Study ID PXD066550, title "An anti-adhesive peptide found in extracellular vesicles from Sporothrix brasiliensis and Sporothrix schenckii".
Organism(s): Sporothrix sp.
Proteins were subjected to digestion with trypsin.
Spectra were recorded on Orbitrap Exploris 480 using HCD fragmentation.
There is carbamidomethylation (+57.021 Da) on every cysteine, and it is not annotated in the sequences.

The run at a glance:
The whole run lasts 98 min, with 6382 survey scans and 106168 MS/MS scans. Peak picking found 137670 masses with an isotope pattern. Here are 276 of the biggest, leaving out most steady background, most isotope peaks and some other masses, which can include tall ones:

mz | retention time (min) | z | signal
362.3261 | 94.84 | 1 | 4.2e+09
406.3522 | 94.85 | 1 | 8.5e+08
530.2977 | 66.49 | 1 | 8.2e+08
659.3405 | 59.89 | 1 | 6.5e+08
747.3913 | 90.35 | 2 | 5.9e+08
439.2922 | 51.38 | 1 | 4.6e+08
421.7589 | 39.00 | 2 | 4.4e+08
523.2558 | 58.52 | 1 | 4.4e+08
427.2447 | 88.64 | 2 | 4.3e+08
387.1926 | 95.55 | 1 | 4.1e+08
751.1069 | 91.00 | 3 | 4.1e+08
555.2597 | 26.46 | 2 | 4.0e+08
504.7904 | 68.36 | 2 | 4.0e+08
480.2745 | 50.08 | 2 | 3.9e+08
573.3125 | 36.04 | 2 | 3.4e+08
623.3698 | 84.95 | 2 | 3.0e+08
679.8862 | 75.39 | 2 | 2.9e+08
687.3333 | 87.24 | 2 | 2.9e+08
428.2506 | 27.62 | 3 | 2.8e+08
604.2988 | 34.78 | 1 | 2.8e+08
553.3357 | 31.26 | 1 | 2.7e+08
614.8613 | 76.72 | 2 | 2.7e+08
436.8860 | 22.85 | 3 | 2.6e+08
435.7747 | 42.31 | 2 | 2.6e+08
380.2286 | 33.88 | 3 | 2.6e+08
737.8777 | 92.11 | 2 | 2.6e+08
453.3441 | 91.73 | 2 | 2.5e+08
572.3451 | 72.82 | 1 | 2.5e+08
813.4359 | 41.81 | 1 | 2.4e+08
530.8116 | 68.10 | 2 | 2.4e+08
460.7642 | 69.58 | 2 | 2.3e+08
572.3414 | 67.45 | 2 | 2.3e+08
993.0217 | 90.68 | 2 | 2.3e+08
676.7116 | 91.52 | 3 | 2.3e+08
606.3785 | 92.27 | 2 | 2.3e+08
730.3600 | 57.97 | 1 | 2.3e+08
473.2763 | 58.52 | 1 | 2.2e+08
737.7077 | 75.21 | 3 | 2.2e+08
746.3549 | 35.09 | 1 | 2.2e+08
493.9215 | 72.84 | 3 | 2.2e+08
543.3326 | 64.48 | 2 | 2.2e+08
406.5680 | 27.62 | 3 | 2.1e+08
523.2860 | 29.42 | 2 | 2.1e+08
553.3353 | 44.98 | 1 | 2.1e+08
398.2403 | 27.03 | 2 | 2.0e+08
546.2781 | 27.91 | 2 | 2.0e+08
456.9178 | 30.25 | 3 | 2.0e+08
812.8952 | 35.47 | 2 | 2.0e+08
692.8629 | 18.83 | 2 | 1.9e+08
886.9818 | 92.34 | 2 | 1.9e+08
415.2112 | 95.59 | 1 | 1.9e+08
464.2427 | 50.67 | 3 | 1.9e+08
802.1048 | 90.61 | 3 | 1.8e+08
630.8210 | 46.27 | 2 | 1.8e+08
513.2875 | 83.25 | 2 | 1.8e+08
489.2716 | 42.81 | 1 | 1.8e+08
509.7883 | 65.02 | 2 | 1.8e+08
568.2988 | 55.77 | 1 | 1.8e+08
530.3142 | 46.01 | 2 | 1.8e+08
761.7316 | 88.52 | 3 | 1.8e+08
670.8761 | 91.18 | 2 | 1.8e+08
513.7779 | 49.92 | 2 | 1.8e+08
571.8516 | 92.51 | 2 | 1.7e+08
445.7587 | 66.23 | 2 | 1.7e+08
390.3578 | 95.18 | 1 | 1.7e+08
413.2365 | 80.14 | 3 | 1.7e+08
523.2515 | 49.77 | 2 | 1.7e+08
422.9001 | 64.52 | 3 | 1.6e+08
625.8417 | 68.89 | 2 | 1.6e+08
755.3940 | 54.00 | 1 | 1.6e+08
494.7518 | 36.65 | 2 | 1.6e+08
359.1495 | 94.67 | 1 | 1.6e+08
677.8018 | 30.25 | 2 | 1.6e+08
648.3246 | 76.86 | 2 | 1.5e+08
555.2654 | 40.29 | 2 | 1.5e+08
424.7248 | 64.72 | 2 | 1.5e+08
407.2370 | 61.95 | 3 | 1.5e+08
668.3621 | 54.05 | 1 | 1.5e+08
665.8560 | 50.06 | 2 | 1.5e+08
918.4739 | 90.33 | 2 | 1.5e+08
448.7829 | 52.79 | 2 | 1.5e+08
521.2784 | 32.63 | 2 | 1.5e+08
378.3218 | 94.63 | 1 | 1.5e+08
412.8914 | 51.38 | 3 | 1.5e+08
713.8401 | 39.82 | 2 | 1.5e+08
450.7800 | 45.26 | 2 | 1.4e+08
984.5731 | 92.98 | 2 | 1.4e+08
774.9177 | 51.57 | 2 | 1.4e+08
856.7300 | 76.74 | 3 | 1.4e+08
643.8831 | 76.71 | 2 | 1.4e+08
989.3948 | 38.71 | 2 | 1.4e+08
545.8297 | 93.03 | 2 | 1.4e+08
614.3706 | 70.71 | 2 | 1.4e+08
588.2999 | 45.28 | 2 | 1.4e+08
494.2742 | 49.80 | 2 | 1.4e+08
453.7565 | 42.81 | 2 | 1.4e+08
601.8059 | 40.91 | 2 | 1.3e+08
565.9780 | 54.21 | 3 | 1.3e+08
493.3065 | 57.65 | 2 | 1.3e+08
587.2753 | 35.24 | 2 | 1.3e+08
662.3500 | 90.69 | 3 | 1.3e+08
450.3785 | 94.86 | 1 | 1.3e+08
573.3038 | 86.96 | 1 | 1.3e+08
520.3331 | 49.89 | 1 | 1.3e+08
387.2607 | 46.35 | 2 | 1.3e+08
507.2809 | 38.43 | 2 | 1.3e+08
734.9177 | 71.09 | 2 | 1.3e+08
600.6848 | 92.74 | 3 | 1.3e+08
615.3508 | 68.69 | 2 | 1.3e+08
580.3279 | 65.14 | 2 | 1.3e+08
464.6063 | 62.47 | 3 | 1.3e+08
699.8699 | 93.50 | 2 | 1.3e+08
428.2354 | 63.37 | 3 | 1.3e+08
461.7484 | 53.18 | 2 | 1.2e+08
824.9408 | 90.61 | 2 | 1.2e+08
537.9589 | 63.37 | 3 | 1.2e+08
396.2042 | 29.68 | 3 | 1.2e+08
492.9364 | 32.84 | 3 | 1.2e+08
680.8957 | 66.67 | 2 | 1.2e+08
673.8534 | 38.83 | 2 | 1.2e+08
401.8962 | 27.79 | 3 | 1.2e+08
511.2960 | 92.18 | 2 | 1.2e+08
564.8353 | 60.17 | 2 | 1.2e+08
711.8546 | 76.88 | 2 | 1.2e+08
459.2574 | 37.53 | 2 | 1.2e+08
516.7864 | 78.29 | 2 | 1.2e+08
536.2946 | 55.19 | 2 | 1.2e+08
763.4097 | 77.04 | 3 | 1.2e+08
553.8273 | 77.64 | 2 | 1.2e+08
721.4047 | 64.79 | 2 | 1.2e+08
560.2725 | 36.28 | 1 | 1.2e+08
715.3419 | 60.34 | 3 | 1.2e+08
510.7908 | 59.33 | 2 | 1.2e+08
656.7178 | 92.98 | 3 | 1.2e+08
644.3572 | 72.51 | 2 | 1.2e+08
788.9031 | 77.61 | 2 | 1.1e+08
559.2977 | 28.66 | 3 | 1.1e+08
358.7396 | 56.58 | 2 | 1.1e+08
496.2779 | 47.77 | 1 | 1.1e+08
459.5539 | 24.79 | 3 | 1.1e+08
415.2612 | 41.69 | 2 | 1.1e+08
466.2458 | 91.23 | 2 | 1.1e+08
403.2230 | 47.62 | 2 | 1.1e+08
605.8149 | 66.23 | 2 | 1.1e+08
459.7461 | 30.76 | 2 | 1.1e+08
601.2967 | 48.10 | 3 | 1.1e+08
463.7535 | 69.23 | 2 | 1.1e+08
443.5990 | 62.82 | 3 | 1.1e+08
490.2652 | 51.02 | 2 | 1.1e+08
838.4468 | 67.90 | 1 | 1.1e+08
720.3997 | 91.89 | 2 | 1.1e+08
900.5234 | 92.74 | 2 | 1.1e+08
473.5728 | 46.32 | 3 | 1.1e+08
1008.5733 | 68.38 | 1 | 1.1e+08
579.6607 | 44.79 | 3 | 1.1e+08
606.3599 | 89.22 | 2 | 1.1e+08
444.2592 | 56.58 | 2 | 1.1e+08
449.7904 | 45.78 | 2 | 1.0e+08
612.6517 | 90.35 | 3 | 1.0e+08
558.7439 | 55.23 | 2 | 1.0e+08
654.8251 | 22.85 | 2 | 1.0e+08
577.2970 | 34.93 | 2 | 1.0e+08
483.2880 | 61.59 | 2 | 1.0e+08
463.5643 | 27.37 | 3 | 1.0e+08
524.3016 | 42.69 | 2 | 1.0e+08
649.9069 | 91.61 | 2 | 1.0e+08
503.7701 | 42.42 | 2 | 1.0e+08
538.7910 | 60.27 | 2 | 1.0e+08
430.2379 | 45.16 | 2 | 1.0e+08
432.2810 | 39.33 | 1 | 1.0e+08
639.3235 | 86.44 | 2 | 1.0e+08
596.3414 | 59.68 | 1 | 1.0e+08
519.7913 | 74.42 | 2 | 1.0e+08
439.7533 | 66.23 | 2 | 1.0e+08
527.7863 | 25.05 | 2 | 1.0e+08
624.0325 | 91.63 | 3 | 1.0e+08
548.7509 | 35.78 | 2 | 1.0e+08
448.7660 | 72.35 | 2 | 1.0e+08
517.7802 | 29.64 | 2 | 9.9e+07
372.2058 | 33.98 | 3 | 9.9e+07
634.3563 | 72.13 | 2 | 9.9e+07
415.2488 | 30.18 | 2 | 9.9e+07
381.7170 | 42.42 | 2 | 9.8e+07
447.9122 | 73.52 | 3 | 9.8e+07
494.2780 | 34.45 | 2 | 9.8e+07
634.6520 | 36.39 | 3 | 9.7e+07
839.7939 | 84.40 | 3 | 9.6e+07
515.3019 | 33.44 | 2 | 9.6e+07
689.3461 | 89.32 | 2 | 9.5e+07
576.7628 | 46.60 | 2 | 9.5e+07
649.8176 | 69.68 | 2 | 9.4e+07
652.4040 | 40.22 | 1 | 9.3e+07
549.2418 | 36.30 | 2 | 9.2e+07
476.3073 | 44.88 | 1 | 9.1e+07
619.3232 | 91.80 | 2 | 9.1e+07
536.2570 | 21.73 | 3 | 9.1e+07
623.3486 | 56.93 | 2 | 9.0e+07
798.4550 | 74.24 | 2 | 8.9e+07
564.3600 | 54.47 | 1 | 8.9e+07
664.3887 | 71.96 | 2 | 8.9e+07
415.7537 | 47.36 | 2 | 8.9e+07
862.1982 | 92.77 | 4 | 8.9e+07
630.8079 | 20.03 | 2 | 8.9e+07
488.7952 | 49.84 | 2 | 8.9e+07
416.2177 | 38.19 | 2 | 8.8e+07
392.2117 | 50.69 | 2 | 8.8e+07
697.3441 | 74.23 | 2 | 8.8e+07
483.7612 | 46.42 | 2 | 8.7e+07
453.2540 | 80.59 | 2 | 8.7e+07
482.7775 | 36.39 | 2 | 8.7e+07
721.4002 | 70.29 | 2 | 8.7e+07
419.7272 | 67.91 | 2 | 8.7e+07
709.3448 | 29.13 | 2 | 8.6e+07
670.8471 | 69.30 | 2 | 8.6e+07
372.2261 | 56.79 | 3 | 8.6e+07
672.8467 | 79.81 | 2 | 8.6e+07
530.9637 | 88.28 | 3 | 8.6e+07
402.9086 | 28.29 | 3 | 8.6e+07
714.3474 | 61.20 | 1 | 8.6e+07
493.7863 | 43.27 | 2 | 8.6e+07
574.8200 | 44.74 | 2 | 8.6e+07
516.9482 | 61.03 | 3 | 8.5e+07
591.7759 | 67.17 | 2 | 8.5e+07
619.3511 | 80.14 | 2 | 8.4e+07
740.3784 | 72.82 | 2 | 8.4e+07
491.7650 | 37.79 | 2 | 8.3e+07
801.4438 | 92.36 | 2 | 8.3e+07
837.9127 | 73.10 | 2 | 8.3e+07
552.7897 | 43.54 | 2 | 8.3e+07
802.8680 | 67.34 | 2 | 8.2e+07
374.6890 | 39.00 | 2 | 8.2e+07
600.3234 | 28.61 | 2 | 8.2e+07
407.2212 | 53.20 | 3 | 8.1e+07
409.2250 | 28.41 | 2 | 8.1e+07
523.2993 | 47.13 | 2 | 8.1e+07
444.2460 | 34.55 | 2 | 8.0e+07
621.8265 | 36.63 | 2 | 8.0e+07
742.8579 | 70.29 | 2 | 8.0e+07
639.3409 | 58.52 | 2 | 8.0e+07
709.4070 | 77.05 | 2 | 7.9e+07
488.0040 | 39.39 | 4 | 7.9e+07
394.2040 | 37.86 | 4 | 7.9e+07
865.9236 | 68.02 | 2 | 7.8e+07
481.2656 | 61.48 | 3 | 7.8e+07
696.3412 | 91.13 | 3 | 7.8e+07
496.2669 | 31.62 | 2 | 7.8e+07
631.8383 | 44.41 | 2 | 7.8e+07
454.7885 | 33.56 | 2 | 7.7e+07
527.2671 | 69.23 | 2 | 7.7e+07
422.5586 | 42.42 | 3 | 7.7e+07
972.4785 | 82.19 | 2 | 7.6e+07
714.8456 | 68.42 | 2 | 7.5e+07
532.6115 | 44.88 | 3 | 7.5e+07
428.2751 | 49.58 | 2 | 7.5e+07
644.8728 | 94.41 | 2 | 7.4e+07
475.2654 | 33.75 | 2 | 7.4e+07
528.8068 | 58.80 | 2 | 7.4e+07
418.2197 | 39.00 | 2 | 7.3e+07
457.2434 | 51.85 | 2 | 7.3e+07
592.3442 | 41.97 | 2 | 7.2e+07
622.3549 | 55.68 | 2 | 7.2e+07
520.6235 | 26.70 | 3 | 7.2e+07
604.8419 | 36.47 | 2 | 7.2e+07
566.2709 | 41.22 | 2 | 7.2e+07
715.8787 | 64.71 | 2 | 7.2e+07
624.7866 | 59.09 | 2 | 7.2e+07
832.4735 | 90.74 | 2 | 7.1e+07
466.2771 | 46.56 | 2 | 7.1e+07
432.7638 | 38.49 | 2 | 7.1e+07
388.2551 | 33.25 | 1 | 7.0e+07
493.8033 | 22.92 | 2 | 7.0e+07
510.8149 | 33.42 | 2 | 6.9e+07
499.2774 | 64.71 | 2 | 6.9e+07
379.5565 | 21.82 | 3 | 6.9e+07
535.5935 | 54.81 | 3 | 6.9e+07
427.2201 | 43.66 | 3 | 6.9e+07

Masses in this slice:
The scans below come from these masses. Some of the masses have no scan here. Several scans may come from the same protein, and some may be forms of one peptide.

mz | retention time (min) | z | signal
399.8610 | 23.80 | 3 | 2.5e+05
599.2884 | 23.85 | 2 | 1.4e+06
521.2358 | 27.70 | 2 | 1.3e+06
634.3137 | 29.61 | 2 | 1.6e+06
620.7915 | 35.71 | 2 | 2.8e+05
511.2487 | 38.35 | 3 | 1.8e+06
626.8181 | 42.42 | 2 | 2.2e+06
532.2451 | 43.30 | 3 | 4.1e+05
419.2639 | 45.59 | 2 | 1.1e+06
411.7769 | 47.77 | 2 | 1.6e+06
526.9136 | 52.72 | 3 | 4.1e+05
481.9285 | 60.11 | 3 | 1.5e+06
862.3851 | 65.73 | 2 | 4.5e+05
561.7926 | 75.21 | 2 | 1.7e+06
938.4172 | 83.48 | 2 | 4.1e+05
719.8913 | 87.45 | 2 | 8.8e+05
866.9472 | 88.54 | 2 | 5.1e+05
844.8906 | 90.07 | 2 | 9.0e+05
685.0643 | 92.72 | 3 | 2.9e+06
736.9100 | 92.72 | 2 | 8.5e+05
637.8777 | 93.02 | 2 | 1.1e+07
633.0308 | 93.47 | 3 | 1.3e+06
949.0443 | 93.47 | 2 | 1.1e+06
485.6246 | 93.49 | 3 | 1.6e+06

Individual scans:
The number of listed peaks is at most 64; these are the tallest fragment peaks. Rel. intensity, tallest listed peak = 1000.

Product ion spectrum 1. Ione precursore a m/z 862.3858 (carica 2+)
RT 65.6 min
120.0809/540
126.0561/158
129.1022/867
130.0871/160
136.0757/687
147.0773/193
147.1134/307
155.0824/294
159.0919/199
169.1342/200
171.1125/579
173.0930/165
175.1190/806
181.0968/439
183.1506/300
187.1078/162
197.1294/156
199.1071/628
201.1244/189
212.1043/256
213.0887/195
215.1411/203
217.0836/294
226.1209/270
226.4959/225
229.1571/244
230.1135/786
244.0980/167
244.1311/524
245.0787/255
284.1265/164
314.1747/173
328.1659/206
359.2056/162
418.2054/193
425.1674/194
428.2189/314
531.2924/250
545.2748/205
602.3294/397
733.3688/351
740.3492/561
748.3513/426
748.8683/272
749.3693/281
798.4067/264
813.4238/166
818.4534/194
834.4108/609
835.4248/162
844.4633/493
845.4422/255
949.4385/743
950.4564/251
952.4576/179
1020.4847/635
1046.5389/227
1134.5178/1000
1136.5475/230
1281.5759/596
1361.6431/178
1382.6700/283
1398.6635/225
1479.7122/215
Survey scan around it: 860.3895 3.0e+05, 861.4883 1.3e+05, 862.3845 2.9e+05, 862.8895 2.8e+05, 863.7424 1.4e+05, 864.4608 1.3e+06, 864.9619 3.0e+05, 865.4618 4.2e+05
Fragment assignments: none made
Proposed sequence: no reliable match

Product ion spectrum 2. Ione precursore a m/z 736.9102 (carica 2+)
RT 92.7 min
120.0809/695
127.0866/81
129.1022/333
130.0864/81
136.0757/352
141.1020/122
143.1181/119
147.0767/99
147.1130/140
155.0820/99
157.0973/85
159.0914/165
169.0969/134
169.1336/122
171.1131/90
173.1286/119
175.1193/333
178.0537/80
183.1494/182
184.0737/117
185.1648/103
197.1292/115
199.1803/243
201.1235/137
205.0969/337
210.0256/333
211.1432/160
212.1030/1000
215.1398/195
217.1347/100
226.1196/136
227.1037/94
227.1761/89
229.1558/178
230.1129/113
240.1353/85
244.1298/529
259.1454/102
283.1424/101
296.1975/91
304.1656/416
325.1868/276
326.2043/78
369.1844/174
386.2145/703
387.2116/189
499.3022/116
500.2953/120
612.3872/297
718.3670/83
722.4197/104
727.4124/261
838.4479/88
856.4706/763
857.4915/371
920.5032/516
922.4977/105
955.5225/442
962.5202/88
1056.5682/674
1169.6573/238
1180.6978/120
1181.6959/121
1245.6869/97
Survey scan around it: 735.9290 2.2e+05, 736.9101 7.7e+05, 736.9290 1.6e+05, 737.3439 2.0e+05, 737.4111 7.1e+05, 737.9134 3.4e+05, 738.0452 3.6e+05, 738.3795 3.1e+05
Fragment assignments: {"175.1193": "y1 +R", "386.2145": "y4 +PGG", "499.3022": "y5 +I", "612.3872": "y6 +L", "727.4124": "y7 +D", "955.5225": "y9 +VE", "1056.5682": "y10 +T", "1169.6573": "y11 +L", "205.0969": "b2 +FG", "304.1656": "b3 +V", "369.1844": "y4-NH3", "838.4479": "y8-H2O", "500.2953": "b5-H2O", "212.1030": "int. PGG", "325.1868": "int. IPGG", "120.0809": "immonium F"}
Proposed sequence: FGVLTVEDLIPGGR [firm]
From: E3 ubiquitin-protein ligase (RSP5, A0ABP0ARW6, Sporothrix eucalyptigena)

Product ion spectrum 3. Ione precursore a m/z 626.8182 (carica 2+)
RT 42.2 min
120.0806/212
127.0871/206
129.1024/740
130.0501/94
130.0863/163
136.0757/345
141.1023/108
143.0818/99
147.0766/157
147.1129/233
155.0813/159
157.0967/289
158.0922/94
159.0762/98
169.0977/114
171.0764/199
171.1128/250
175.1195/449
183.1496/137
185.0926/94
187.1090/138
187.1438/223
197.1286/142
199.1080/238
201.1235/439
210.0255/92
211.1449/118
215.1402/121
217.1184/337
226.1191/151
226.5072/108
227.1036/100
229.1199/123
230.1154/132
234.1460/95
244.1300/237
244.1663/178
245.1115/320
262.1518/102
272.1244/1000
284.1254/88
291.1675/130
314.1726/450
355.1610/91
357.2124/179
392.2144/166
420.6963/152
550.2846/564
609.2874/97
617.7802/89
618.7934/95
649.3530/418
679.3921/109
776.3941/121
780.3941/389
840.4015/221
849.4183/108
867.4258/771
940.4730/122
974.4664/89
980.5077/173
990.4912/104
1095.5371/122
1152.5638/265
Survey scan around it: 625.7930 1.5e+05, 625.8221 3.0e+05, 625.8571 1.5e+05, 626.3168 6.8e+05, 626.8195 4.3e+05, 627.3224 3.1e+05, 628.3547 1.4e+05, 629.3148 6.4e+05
Fragment assignments: {"147.1129": "y1 +K", "234.1460": "y2 +S", "291.1675": "y3 +G", "392.2144": "y4 +T", "550.2846": "y6 +GT", "649.3530": "y7 +V", "780.3941": "y8 +M", "867.4258": "y9 +S", "980.5077": "y10 +L", "1095.5371": "y11 +D", "1152.5638": "y12 +G", "157.0967": "b2 +VG", "272.1244": "b3 +D", "130.0863": "y1-NH3", "217.1184": "y2-NH3", "849.4183": "y9-H2O", "129.1024": "a2", "244.1300": "a3", "159.0762": "int. GT", "201.1235": "int. LS", "229.1199": "int. DL"}
Proposed sequence: VGDLSMVGTTGSK with an M+1 precursor [firm]
From: Gfo/Idh/MocA-like oxidoreductase N-terminal domain-containing protein (SEUCBS140593_005079, A0ABP0BTM9, Sporothrix eucalyptigena)

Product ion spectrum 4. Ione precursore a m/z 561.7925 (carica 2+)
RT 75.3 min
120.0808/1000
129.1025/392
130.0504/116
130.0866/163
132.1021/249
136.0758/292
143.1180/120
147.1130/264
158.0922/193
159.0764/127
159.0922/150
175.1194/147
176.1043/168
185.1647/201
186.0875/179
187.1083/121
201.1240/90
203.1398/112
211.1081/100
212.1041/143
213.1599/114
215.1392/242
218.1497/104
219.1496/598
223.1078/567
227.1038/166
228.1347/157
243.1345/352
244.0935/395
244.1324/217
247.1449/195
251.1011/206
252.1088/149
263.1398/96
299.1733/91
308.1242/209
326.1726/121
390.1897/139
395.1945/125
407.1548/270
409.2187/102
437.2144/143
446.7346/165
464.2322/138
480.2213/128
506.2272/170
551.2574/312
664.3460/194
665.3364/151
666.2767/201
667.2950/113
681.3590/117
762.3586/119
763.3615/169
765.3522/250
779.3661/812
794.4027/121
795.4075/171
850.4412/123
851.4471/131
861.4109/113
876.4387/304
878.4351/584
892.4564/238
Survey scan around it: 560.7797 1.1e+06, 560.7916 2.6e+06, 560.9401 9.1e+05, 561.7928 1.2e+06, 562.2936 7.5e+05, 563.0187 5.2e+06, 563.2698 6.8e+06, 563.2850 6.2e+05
Fragment assignments: {"147.1130": "y1 +K", "464.2322": "y3 +WM", "763.3615": "y6 +NNA", "876.4387": "y7 +I", "247.1449": "b2 +FV", "129.1025": "y1-H2O", "130.0866": "y1-NH3", "219.1496": "a2", "120.0808": "immonium F", "159.0922": "immonium W"}
Proposed sequence: FVINNAWMK [good]
From: Transcriptional regulatory protein sin3 (SIN3, A0ABP0API7, Sporothrix eucalyptigena)

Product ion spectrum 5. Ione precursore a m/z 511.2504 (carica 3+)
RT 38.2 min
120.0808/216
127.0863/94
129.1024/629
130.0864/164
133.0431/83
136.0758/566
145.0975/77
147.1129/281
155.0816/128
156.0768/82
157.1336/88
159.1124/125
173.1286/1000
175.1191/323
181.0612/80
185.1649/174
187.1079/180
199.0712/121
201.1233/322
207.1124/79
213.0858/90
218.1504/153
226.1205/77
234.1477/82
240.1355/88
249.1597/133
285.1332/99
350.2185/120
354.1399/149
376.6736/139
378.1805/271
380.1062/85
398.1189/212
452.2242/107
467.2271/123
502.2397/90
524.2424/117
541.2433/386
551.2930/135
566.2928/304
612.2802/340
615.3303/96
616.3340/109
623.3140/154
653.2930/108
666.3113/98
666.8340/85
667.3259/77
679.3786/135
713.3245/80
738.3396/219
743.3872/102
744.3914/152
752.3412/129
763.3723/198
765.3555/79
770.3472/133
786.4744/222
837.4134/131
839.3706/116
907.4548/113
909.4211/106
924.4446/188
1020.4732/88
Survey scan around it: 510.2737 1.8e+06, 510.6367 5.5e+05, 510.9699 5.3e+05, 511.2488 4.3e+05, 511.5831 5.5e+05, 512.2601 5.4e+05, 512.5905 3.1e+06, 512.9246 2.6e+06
Fragment assignments: {"175.1191": "y1 +R", "452.2242": "y3 +YN", "551.2930": "y4 +V", "763.3723": "y6 +PD", "1020.4732": "y8 +EQ", "752.3412": "b6-NH3", "376.6736": "b6-NH3 2+", "120.0808": "immonium F", "136.0758": "immonium Y"}
Proposed sequence: VQFHEQPDVYNR [firm]
From: Transcriptional regulatory protein sin3 (SIN3, A0ABP0API7, Sporothrix eucalyptigena)

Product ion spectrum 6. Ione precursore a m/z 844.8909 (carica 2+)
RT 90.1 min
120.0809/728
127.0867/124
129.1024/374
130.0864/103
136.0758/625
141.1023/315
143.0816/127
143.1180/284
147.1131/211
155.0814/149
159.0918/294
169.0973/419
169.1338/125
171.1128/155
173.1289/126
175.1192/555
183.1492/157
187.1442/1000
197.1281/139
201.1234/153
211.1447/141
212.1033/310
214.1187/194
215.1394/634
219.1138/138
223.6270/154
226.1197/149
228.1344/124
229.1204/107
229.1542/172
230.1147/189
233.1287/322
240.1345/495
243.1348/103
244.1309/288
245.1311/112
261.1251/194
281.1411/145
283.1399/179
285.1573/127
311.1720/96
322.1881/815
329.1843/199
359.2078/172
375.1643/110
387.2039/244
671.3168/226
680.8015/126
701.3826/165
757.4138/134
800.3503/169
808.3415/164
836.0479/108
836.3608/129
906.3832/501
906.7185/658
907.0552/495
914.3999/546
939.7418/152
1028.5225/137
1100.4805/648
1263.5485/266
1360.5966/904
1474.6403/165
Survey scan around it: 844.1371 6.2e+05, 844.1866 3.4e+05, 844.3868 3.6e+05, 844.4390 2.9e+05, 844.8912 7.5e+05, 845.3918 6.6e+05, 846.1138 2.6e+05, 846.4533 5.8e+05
Fragment assignments: {"175.1192": "y1 +R", "322.1881": "y2 +F", "671.3168": "y5 +SFD", "914.3999": "y7 +NE", "1100.4805": "y8 +W", "1263.5485": "y9 +Y", "1360.5966": "y10 +P", "680.8015": "y10 2+", "1474.6403": "y11 +N", "215.1394": "b2 +TL", "329.1843": "b3 +N", "197.1281": "b2-H2O", "311.1720": "b3-H2O", "187.1442": "a2", "212.1033": "int. NP", "228.1344": "int. LN", "233.1287": "int. PY-CO", "261.1251": "int. PY", "375.1643": "int. NPY", "120.0809": "immonium F", "136.0758": "immonium Y", "159.0918": "immonium W"}
Proposed sequence: TLNPYWNESFDFR [firm]
From: E3 ubiquitin-protein ligase (RSP5, A0ABP0ARW6, Sporothrix eucalyptigena)

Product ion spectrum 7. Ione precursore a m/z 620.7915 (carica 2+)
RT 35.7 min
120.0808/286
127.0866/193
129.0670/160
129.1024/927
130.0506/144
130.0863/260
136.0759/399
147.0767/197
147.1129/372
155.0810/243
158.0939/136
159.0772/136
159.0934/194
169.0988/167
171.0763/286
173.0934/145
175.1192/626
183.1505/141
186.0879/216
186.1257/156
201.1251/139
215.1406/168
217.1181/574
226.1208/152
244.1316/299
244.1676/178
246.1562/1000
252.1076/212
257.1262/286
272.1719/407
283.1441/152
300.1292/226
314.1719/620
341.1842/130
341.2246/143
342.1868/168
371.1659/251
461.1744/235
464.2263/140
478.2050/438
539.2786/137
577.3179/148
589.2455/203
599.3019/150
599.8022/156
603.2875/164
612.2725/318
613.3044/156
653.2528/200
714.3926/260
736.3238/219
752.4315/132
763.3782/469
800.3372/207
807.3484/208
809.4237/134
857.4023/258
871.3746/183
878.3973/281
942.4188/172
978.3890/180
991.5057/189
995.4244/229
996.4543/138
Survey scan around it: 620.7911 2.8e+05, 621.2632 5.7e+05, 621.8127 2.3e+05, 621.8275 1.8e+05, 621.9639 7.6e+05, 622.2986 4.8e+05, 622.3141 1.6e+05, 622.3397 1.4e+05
Fragment assignments: {"175.1192": "y1 +R", "246.1562": "y2 +A", "763.3782": "y7", "878.3973": "y8 +D", "478.2050": "b3 +(+43.01)-RYD", "995.4244": "b8", "158.0939": "y1-NH3", "461.1744": "b3-NH3", "978.3890": "b8-NH3", "612.2725": "precursor-NH3 2+", "136.0759": "immonium Y"}
Proposed sequence: (+43.01)-RYDPAYADAR [tentative]
From: Gfo/Idh/MocA-like oxidoreductase N-terminal domain-containing protein (SEUCBS140593_005079, A0ABP0BTM9, Sporothrix eucalyptigena), if the peptide is right

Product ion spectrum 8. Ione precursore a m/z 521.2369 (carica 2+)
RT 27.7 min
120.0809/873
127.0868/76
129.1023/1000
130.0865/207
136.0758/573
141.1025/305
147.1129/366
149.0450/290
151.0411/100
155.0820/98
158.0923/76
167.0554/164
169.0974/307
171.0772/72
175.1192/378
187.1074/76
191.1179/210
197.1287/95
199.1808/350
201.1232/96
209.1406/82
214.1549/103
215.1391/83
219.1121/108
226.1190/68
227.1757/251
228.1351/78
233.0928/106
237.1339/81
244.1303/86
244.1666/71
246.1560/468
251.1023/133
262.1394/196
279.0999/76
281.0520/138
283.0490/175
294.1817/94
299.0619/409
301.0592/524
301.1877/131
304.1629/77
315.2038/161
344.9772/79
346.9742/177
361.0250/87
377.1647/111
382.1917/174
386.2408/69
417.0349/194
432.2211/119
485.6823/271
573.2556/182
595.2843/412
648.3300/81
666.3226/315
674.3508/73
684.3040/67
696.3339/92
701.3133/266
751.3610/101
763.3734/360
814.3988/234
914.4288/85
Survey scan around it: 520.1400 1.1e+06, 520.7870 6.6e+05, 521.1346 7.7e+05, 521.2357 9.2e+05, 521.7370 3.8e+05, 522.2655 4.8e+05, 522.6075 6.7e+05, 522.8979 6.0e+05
Fragment assignments: {"175.1192": "y1 +R", "246.1560": "y2 +A", "432.2211": "y4 +AD", "595.2843": "y5 +Y", "666.3226": "y6 +A", "763.3734": "y7 +P", "382.1917": "y7 2+", "279.0999": "b2 +YD", "158.0923": "y1-NH3", "251.1023": "a2", "136.0758": "immonium Y"}
Proposed sequence: YDPAYADAR [firm]
From: Gfo/Idh/MocA-like oxidoreductase N-terminal domain-containing protein (SEUCBS140593_005079, A0ABP0BTM9, Sporothrix eucalyptigena)

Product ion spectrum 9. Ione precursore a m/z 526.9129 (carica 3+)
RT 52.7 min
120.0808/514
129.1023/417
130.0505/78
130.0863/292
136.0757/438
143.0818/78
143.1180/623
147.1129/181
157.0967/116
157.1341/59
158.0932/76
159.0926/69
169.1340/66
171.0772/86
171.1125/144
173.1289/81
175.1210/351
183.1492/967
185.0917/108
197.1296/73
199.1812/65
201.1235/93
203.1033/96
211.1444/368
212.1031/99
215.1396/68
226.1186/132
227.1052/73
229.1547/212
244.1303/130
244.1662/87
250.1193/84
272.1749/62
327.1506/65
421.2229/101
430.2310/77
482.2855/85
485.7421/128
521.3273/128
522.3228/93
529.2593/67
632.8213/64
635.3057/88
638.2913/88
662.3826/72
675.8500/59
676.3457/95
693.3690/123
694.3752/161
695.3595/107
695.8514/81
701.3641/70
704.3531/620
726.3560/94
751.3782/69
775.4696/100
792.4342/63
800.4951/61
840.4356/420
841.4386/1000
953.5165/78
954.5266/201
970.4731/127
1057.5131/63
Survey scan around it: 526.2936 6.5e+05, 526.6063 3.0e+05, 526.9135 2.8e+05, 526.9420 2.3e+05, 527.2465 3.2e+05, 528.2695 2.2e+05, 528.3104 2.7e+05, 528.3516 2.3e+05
Fragment assignments: {"175.1210": "y1 +R", "482.2855": "y4 +HIG", "726.3560": "y6 +ED", "970.4731": "y8 +PF", "485.7421": "y8 2+", "1057.5131": "y9 +S", "529.2593": "y9 2+", "203.1033": "b2 +TT", "158.0932": "y1-NH3", "185.0917": "b2-H2O", "120.0808": "immonium F"}
Proposed sequence: TTSTMSPFEDHIGR [good]
From: E3 ubiquitin-protein ligase (RSP5, A0ABP0ARW6, Sporothrix eucalyptigena)

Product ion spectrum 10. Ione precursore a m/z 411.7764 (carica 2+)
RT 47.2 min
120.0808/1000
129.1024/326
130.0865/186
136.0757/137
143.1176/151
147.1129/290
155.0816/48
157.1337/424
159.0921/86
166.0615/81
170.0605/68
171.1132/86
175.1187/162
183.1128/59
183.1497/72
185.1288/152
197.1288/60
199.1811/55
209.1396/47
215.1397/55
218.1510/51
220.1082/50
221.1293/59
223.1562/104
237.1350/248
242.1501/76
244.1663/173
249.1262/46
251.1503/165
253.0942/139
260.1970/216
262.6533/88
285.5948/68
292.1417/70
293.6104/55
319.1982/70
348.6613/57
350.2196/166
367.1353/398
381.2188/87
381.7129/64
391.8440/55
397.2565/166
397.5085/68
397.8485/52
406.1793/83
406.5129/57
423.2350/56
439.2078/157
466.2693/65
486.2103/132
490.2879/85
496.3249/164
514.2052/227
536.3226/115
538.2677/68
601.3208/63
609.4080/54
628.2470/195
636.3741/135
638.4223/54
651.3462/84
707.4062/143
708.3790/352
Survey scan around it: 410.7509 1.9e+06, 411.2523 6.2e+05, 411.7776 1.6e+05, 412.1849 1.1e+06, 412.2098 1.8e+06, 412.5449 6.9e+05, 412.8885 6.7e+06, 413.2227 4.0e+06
Fragment assignments: {"147.1129": "y1 +K", "244.1663": "y2 +P", "638.4223": "y6", "185.1288": "b2 +AI", "129.1024": "y1-H2O", "130.0865": "y1-NH3", "157.1337": "a2"}
Proposed sequence: AIILPAPK [good]
From: Zn(2)-C6 fungal-type domain-containing protein (SEPCBS119000_004831, A0ABP0DY47, Sporothrix epigloea)

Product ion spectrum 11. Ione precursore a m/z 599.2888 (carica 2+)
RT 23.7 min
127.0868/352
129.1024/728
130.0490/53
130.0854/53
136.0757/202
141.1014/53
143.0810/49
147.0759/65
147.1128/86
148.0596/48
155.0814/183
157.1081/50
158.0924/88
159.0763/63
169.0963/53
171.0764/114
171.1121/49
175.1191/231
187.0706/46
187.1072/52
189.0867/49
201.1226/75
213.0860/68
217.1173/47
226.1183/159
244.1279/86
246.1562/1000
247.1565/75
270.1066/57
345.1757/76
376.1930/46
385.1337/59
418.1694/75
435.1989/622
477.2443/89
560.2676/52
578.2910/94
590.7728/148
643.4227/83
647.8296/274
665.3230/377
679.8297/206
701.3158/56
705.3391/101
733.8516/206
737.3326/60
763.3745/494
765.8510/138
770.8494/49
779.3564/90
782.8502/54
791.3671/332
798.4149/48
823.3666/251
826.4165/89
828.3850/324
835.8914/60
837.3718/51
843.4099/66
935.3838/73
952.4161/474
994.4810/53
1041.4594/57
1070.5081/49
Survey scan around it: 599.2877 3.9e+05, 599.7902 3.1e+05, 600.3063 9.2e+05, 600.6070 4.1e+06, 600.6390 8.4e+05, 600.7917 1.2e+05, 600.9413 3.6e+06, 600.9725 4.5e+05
Relative to scan 8, the neutral mass is about 156.10 Da heavier. The peaks in common include scan 8's y1, y2 and y7. Moved by the same mass: scan 8's b2 to 435.1989 (b3 here).
Fragment assignments: {"175.1191": "y1 +R", "246.1562": "y2 +A", "763.3745": "y7", "1041.4594": "y9 +YD", "435.1989": "b3 +RYD", "952.4161": "b8", "157.1081": "y1-H2O", "158.0924": "y1-NH3", "418.1694": "b3-NH3", "935.3838": "b8-NH3", "590.7728": "precursor-NH3 2+", "136.0757": "immonium Y"}
Proposed sequence: RYDPAYADAR [good]
From: Gfo/Idh/MocA-like oxidoreductase N-terminal domain-containing protein (SEUCBS140593_005079, A0ABP0BTM9, Sporothrix eucalyptigena)

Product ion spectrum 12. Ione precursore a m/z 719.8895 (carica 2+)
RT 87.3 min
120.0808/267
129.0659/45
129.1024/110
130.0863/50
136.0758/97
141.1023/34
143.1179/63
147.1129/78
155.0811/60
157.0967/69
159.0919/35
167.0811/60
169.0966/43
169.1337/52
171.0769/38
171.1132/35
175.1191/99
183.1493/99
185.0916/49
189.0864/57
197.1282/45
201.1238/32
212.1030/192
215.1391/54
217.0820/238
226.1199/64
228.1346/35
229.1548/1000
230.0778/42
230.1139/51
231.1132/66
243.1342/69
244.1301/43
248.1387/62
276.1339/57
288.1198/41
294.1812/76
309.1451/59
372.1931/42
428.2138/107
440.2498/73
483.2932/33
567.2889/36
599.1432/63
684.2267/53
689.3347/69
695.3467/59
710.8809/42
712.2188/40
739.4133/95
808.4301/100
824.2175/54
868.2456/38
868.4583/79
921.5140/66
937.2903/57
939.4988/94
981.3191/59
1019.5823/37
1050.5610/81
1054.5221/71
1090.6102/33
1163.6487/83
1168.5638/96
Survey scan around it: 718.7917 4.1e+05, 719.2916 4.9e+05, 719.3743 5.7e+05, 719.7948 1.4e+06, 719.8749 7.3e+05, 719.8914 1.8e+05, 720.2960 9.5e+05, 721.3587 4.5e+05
Fragment assignments: {"175.1191": "y1 +R", "567.2889": "y4 +TYQ", "695.3467": "y5 +Q", "808.4301": "y6 +L", "921.5140": "y7 +I", "1050.5610": "y8 +E", "1163.6487": "y9 +L", "276.1339": "b2 +QF", "372.1931": "b3-NH3", "248.1387": "a2", "710.8809": "precursor-H2O 2+", "120.0808": "immonium F", "136.0758": "immonium Y"}
Proposed sequence: QFLEILQTYQR [firm]
From: Transcriptional regulatory protein sin3 (SIN3, A0ABP0API7, Sporothrix eucalyptigena)
Apparently also in the isolation window: VGINDAEGFQLFK [z=2] - y1 147.1129, b2 157.0967, y2 294.1812, y6 739.4133, y7 868.4583, y8 939.4988, y9 1054.5221, y10 1168.5638

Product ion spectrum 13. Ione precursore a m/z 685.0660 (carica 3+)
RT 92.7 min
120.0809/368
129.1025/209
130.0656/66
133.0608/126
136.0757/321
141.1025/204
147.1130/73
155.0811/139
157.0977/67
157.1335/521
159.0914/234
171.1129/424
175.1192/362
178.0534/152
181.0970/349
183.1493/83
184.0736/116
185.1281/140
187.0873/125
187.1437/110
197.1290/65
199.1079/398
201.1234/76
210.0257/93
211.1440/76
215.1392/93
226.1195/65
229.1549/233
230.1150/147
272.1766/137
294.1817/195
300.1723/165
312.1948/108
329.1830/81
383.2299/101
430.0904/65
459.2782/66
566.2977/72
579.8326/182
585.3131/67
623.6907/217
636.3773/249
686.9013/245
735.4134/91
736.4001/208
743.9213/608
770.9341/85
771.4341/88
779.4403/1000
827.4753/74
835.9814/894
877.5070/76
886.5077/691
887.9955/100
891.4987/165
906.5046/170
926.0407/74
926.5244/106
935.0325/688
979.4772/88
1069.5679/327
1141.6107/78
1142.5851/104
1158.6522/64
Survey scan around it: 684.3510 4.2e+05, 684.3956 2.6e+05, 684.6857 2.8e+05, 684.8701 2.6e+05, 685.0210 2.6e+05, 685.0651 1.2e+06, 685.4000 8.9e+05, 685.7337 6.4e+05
Fragment assignments: {"175.1192": "y1 +R", "459.2782": "y4 +AGR", "1158.6522": "y11", "579.8326": "y11 2+", "636.3773": "y12 2+ +I", "686.9013": "y13 2+ +T", "743.9213": "y14 2+ +N", "779.4403": "y15 2+ +A", "835.9814": "y16 2+ +L", "886.5077": "y17 2+ +T", "935.0325": "y18 2+ +P", "623.6907": "y18 3+", "185.1281": "b2 +AL", "383.2299": "b4 +PT", "735.4134": "y14-NH3 2+", "770.9341": "y15-NH3 2+", "827.4753": "y16-NH3 2+", "926.5244": "y18-NH3 2+", "877.5070": "b9-H2O", "157.1335": "a2", "171.1129": "int. PT-CO", "181.0970": "int. PT-H2O", "183.1493": "int. LP-CO", "187.1437": "int. TL-CO", "197.1290": "int. TL-H2O", "199.1079": "int. PT", "211.1440": "int. LP", "215.1392": "int. TL", "294.1817": "int. LPT-H2O", "312.1948": "int. LPT", "329.1830": "int. NTI", "771.4341": "y15-NH3 2+ isotope"}
Proposed sequence: ALPTLANTIATTAILEAGRR [firm]
From: Gfo/Idh/MocA-like oxidoreductase N-terminal domain-containing protein (SEUCBS140593_005079, A0ABP0BTM9, Sporothrix eucalyptigena)

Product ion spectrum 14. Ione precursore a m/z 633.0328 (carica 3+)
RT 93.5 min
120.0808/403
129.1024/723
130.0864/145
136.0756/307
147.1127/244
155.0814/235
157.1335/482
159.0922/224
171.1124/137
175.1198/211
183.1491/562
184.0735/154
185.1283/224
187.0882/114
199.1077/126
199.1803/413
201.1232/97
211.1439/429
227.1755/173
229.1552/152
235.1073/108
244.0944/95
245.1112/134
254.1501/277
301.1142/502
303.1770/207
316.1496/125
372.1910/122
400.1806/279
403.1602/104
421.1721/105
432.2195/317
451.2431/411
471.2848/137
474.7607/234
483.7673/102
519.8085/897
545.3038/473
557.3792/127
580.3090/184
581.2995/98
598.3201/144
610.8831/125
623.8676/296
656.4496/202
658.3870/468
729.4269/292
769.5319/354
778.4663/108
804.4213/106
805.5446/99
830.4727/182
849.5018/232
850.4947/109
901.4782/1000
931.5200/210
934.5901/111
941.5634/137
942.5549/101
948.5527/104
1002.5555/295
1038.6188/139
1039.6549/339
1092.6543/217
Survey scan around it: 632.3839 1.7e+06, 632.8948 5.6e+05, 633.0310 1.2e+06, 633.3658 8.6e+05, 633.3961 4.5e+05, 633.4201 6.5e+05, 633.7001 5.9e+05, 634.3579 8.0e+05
Relative to scan 13, this peptide measures about 156.10 Da lighter. Recurring here: scan 13's b2 and y1. Shifted by that mass: scan 13's y4 to 303.1770 (y3 here), y11 to 1002.5555 (y10 here).
Fragment assignments: {"175.1198": "y1 +R", "303.1770": "y3 +AG", "432.2195": "y4 +E", "545.3038": "y5 +L", "658.3870": "y6 +I", "729.4269": "y7 +A", "830.4727": "y8 +T", "931.5200": "y9 +T", "1002.5555": "y10 +A", "185.1283": "b2 +AL", "948.5527": "b10-H2O", "157.1335": "a2", "598.3201": "int. PTLANT"}
Proposed sequence: ALPTLANTIATTAILEAGR [firm]
From: Gfo/Idh/MocA-like oxidoreductase N-terminal domain-containing protein (SEUCBS140593_005079, A0ABP0BTM9, Sporothrix eucalyptigena)

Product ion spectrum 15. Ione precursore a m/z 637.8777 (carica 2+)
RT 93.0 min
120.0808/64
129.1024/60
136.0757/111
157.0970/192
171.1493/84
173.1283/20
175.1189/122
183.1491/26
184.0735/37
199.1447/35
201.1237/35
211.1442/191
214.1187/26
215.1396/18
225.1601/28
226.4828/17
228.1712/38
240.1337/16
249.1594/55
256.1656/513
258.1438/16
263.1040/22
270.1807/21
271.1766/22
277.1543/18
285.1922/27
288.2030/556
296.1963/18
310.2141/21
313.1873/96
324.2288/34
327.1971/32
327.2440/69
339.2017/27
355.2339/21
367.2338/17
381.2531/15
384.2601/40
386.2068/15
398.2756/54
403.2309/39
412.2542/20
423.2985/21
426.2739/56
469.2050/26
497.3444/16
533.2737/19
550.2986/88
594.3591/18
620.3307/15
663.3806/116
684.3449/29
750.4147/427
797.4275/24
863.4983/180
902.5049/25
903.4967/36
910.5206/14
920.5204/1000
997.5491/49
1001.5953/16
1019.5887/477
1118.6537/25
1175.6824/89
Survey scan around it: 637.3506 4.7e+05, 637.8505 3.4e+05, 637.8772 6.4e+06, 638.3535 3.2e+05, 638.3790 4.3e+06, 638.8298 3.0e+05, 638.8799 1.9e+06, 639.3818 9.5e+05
Fragment assignments: {"175.1189": "y1 +R", "288.2030": "y2 +L", "403.2309": "y3 +D", "550.2986": "y4 +F", "663.3806": "y5 +L", "750.4147": "y6 +S", "863.4983": "y7 +L", "920.5204": "y8 +G", "1019.5887": "y9 +V", "1118.6537": "y10 +V", "1175.6824": "y11 +G", "157.0970": "b2 +VG", "256.1656": "b3 +V", "355.2339": "b4 +V", "412.2542": "b5 +G", "271.1766": "y2-NH3", "386.2068": "y3-NH3", "533.2737": "y4-NH3", "902.5049": "y8-H2O", "903.4967": "y8-NH3", "594.3591": "b7-H2O", "129.1024": "a2", "228.1712": "a3", "384.2601": "a5", "171.1493": "int. VV-CO", "173.1283": "int. LS-CO", "199.1447": "int. VV", "201.1237": "int. LS", "240.1337": "int. GLS-H2O", "258.1438": "int. GLS", "263.1040": "int. FD", "270.1807": "int. VGL", "313.1873": "int. GVVG", "120.0808": "immonium F"}
Proposed sequence: VGVVGLSLFDLR [firm]
From: Gfo/Idh/MocA-like oxidoreductase N-terminal domain-containing protein (SEUCBS140593_005079, A0ABP0BTM9, Sporothrix eucalyptigena)

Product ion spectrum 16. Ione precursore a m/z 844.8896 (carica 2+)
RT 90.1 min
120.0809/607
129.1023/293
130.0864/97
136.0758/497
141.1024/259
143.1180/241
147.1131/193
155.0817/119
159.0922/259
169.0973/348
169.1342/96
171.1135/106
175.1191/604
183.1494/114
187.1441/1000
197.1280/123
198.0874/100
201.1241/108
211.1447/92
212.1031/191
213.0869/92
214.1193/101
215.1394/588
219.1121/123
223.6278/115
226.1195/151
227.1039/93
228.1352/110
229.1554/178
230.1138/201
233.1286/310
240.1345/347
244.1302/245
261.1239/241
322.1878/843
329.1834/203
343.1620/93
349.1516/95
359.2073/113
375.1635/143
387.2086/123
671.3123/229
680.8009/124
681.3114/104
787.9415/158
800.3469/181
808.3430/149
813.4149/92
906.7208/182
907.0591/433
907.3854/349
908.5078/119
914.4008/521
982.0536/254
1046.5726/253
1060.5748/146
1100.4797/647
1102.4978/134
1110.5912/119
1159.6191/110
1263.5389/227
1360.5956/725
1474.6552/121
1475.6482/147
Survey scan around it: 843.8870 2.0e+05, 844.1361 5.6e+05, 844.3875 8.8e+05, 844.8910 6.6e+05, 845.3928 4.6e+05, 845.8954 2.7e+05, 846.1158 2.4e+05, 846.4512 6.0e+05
Same precursor as scan 6 and at about the same time. Shared peaks include that scan's y1, y2, y5, y7, y8, y9, y10 and y10 2+.
Fragment assignments: {"175.1191": "y1 +R", "322.1878": "y2 +F", "671.3123": "y5 +SFD", "914.4008": "y7 +NE", "1100.4797": "y8 +W", "1263.5389": "y9 +Y", "1360.5956": "y10 +P", "680.8009": "y10 2+", "215.1394": "b2 +TL", "329.1834": "b3 +N", "197.1280": "b2-H2O", "187.1441": "a2", "212.1031": "int. NP", "228.1352": "int. LN", "233.1286": "int. PY-CO", "261.1239": "int. PY", "375.1635": "int. NPY", "120.0809": "immonium F", "136.0758": "immonium Y", "159.0922": "immonium W"}
Proposed sequence: TLNPYWNESFDFR [firm]
From: E3 ubiquitin-protein ligase (RSP5, A0ABP0ARW6, Sporothrix eucalyptigena)

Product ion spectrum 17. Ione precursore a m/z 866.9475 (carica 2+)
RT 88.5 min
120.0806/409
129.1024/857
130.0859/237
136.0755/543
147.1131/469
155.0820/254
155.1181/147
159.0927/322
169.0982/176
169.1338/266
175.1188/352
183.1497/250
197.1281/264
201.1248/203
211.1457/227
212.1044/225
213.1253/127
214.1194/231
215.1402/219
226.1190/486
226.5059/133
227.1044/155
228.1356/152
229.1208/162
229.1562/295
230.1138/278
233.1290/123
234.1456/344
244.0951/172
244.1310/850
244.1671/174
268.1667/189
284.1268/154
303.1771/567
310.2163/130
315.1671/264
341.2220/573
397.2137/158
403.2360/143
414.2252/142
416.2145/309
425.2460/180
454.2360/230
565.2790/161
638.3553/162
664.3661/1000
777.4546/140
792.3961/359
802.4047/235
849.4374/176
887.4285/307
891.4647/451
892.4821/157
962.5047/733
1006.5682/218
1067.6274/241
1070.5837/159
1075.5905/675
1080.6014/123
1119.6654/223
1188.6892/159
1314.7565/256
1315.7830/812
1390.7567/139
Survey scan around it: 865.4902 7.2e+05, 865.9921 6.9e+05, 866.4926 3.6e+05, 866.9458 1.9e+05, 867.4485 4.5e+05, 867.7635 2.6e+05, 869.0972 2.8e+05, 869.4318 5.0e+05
Fragment assignments: {"175.1188": "y1 +R", "303.1771": "y2 +Q", "565.2790": "y4 +FD", "792.3961": "y6 +QV", "891.4647": "y7 +V", "962.5047": "y8 +A", "1075.5905": "y9 +L", "1188.6892": "y10 +I", "638.3553": "y11 2+ +S", "1390.7567": "y12 +D", "214.1194": "b2 +VN", "315.1671": "a3", "120.0806": "immonium F"}
Proposed sequence: VNEDSILAVQVFDQR [firm]
From: E3 ubiquitin-protein ligase (RSP5, A0ABP0ARW6, Sporothrix eucalyptigena)

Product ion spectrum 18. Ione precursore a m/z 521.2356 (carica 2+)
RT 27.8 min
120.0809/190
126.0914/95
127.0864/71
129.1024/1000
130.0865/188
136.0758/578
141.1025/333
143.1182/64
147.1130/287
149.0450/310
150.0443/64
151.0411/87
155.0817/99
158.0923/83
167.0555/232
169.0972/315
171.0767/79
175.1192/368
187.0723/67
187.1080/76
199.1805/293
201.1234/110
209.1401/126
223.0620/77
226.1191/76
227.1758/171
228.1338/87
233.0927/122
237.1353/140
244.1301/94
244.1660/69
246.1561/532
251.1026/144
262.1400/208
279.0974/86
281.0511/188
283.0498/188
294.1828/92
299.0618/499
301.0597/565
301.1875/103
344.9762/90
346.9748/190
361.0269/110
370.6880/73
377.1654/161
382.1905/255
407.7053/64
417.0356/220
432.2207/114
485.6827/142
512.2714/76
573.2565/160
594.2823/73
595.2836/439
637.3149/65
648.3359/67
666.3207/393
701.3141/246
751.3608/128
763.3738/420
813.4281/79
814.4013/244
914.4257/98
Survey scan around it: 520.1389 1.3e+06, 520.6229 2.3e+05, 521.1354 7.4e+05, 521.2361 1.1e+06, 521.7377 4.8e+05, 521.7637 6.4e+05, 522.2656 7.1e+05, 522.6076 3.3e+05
The same precursor as scan 8 and at about the same time. Shared peaks include that scan's b2, y1, y2, y4, y5, y6, y7 and y7 2+.
Fragment assignments: {"175.1192": "y1 +R", "246.1561": "y2 +A", "432.2207": "y4 +AD", "595.2836": "y5 +Y", "666.3207": "y6 +A", "763.3738": "y7 +P", "382.1905": "y7 2+", "279.0974": "b2 +YD", "158.0923": "y1-NH3", "251.1026": "a2", "136.0758": "immonium Y"}
Proposed sequence: YDPAYADAR [firm]
From: Gfo/Idh/MocA-like oxidoreductase N-terminal domain-containing protein (SEUCBS140593_005079, A0ABP0BTM9, Sporothrix eucalyptigena)

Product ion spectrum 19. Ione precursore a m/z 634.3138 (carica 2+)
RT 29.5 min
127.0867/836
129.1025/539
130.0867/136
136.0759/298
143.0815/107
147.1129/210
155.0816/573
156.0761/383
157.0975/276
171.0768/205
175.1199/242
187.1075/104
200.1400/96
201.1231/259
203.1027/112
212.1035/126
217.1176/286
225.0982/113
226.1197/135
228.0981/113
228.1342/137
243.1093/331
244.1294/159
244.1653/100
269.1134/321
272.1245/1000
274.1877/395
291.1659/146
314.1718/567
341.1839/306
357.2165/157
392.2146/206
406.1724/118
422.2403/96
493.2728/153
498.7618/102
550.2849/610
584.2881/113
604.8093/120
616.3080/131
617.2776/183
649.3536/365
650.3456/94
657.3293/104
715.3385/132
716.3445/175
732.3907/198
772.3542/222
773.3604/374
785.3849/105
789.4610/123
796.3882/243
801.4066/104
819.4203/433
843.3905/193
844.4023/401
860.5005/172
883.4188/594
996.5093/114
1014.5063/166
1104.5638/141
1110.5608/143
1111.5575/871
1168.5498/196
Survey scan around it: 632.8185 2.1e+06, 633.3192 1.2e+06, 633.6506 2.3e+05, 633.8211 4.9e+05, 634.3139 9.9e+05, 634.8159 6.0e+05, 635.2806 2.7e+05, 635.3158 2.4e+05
Fragment assignments: {"147.1129": "y1 +K", "291.1659": "y3 +GS", "392.2146": "y4 +T", "550.2849": "y6 +GT", "649.3536": "y7 +V", "796.3882": "y8 +M(+15.99)", "883.4188": "y9 +S", "996.5093": "y10 +L", "498.7618": "y10 2+", "1168.5498": "y12 +GD", "157.0975": "b2 +VG", "272.1245": "b3 +D", "130.0867": "y1-NH3", "217.1176": "y2-NH3", "732.3907": "y8-CH4SO", "819.4203": "y9-CH4SO", "129.1025": "a2", "244.1294": "a3"}
Proposed sequence: VGDLSM(+15.99)VGTTGSK [firm]
From: Gfo/Idh/MocA-like oxidoreductase N-terminal domain-containing protein (SEUCBS140593_005079, A0ABP0BTM9, Sporothrix eucalyptigena)

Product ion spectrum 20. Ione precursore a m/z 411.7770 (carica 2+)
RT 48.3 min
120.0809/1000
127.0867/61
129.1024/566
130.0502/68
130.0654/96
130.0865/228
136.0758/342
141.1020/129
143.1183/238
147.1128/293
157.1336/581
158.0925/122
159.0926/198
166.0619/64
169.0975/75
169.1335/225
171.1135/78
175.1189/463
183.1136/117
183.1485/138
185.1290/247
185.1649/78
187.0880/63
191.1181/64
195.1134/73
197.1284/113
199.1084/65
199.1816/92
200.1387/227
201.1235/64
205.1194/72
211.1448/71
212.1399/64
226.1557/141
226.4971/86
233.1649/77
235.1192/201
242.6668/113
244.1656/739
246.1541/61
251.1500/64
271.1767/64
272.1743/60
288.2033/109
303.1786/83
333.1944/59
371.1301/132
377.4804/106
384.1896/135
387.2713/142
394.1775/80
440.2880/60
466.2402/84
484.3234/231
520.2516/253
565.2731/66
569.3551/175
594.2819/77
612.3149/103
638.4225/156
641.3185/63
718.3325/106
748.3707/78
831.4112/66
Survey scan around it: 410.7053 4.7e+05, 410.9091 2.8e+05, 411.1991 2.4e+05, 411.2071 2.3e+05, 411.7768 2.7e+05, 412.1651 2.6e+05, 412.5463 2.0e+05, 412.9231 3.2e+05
The same precursor as scan 10. The peaks in common include that scan's b2, y1, y2 and y6.
Fragment assignments: {"147.1128": "y1 +K", "244.1656": "y2 +P", "638.4225": "y6", "185.1290": "b2 +AI", "129.1024": "y1-H2O", "130.0865": "y1-NH3", "226.1557": "y2-H2O", "157.1336": "a2"}
Proposed sequence: AIILPAPK [fair]
From: Zn(2)-C6 fungal-type domain-containing protein (SEPCBS119000_004831, A0ABP0DY47, Sporothrix epigloea), if the peptide is right

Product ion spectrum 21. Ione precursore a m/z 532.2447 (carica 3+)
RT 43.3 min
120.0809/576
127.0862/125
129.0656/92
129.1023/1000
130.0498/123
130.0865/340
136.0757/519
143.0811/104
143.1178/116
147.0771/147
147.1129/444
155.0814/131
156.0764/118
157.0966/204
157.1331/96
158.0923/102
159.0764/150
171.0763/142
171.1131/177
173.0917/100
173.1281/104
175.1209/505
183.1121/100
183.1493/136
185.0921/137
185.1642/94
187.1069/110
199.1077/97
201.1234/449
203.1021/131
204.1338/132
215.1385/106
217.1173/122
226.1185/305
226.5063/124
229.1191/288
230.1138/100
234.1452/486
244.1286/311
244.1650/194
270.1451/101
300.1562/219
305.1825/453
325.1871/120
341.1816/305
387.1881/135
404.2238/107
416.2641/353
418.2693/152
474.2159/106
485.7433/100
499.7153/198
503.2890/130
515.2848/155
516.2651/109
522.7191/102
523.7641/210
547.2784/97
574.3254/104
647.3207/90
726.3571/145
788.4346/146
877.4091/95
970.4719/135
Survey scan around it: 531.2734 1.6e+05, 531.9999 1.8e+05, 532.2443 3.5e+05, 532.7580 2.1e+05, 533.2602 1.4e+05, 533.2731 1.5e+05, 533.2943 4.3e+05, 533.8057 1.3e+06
Relative to scan 9, this peptide measures about 16.00 Da heavier. Shared peaks include scan 9's b2, y1, y6, y8 and y8 2+.
Fragment assignments: {"175.1209": "y1 +R", "726.3571": "y6", "970.4719": "y8 +PF", "485.7433": "y8 2+", "203.1021": "b2 +TT", "158.0923": "y1-NH3", "185.0921": "b2-H2O", "120.0809": "immonium F"}
Proposed sequence: TTSTM(+15.99)SPFEDHIGR [good]
From: E3 ubiquitin-protein ligase (RSP5, A0ABP0ARW6, Sporothrix eucalyptigena)

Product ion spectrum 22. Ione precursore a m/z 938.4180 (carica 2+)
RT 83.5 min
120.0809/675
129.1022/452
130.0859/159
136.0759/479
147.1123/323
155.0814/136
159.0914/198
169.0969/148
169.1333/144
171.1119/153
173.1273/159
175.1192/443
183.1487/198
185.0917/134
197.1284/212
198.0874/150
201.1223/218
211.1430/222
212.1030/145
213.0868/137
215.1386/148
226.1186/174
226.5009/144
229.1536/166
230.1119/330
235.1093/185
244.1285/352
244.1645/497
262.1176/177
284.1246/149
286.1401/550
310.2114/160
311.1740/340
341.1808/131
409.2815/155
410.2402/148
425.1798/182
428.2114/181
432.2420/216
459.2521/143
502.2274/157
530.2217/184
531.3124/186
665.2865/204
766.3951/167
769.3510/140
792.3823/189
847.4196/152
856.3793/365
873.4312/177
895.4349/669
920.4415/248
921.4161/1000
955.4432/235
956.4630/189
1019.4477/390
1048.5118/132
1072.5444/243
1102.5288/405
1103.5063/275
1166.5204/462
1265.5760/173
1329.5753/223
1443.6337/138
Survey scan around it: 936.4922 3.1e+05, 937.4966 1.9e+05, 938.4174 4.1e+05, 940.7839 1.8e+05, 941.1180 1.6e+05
Fragment assignments: {"147.1123": "y1 +K", "244.1645": "y2 +P", "459.2521": "y4 +SQ", "769.3510": "y6 +YM(+15.99)", "856.3793": "y7 +S", "1019.4477": "y8 +Y", "1166.5204": "y9 +F", "1329.5753": "y10 +Y", "665.2865": "y10 2+", "1443.6337": "y11 +N", "171.1119": "b2 +LG", "286.1401": "b3 +D", "129.1022": "y1-H2O", "130.0859": "y1-NH3", "792.3823": "y7-CH4SO", "955.4432": "y8-CH4SO", "1265.5760": "y10-CH4SO", "530.2217": "b5-NH3", "425.1798": "int. FNY", "120.0809": "immonium F", "136.0759": "immonium Y"}
Proposed sequence: LGDFNYFYSYM(+15.99)SQPK [firm]
From: Gfo/Idh/MocA-like oxidoreductase N-terminal domain-containing protein (SEUCBS140593_005079, A0ABP0BTM9, Sporothrix eucalyptigena)

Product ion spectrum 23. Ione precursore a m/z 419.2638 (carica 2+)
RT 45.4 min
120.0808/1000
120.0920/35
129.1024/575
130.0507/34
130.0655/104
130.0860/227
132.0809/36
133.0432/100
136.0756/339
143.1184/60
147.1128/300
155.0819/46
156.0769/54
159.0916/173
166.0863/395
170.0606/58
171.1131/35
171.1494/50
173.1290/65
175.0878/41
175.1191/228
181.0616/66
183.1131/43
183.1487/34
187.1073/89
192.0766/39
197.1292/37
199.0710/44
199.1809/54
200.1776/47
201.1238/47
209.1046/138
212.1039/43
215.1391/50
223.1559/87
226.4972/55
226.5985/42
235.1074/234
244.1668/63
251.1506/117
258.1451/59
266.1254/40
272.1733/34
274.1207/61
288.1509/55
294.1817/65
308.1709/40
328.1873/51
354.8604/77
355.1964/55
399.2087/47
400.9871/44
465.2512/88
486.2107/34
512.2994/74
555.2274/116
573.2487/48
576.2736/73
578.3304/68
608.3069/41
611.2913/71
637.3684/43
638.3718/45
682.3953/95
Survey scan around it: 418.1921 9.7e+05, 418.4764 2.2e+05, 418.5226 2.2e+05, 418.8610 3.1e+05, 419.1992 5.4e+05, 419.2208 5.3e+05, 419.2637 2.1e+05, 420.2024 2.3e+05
Fragment assignments: {"147.1128": "y1 +K", "251.1506": "b2 +HL", "465.2512": "b4 +VD", "578.3304": "b5 +L", "129.1024": "y1-H2O", "130.0860": "y1-NH3", "223.1559": "a2"}
Proposed sequence: HLVDLIK [good]
From: Transcriptional regulatory protein sin3 (SIN3, A0ABP0API7, Sporothrix eucalyptigena)

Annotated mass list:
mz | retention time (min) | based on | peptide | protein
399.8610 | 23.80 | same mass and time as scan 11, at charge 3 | RYDPAYADAR | Gfo/Idh/MocA-like oxidoreductase N-terminal domain-containing protein (A0ABP0BTM9)
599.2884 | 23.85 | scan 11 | RYDPAYADAR | Gfo/Idh/MocA-like oxidoreductase N-terminal domain-containing protein (A0ABP0BTM9)
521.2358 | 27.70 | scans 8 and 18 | YDPAYADAR | Gfo/Idh/MocA-like oxidoreductase N-terminal domain-containing protein (A0ABP0BTM9)
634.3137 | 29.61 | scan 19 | VGDLSM(+15.99)VGTTGSK | Gfo/Idh/MocA-like oxidoreductase N-terminal domain-containing protein (A0ABP0BTM9)
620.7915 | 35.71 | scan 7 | (+43.01)-RYDPAYADAR (only a guess) | Gfo/Idh/MocA-like oxidoreductase N-terminal domain-containing protein (A0ABP0BTM9), if the peptide is right
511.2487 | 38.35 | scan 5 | VQFHEQPDVYNR | SIN3
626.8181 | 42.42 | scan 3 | VGDLSMVGTTGSK with an M+1 precursor | Gfo/Idh/MocA-like oxidoreductase N-terminal domain-containing protein (A0ABP0BTM9)
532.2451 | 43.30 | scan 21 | TTSTM(+15.99)SPFEDHIGR | RSP5
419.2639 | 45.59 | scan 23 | HLVDLIK | SIN3
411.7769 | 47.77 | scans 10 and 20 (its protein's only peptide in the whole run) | AIILPAPK | Zn(2)-C6 fungal-type domain-containing protein (A0ABP0DY47) (rests on one peptide)
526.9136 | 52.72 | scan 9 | TTSTMSPFEDHIGR | RSP5
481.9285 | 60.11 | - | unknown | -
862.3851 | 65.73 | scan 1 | unknown | -
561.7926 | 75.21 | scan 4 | FVINNAWMK | SIN3
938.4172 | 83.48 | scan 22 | LGDFNYFYSYM(+15.99)SQPK | Gfo/Idh/MocA-like oxidoreductase N-terminal domain-containing protein (A0ABP0BTM9)
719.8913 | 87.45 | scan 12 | QFLEILQTYQR | SIN3
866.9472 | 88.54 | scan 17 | VNEDSILAVQVFDQR | RSP5
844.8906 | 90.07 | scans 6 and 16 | TLNPYWNESFDFR | RSP5
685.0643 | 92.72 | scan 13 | ALPTLANTIATTAILEAGRR | Gfo/Idh/MocA-like oxidoreductase N-terminal domain-containing protein (A0ABP0BTM9)
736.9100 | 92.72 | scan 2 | FGVLTVEDLIPGGR | RSP5
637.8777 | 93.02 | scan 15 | VGVVGLSLFDLR | Gfo/Idh/MocA-like oxidoreductase N-terminal domain-containing protein (A0ABP0BTM9)
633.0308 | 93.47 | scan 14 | ALPTLANTIATTAILEAGR | Gfo/Idh/MocA-like oxidoreductase N-terminal domain-containing protein (A0ABP0BTM9)
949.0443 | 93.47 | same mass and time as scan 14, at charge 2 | ALPTLANTIATTAILEAGR | Gfo/Idh/MocA-like oxidoreductase N-terminal domain-containing protein (A0ABP0BTM9)
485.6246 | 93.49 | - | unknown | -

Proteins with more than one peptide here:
- Scans 2, 6, 9, 16, 17 and 21: 4 peptides of E3 ubiquitin-protein ligase (RSP5, A0ABP0ARW6, Sporothrix eucalyptigena). These scans cover residues 57-84, 261-274 and 670-683 of its 861 residues.
- Scans 3, 8, 11, 13, 14, 15, 18, 19 and 22: 7 peptides of Gfo/Idh/MocA-like oxidoreductase N-terminal domain-containing protein (SEUCBS140593_005079, A0ABP0BTM9, Sporothrix eucalyptigena). These scans cover residues 30-41, 46-58, 165-174, 180-194 and 377-396 of its 416 residues. Scan 7 may belong here too.
- Scans 4, 5, 12 and 23: 4 peptides of Transcriptional regulatory protein sin3 (SIN3, A0ABP0API7, Sporothrix eucalyptigena). These scans cover residues 228-239, 466-476, 925-931 and 1523-1531 of its 1600 residues.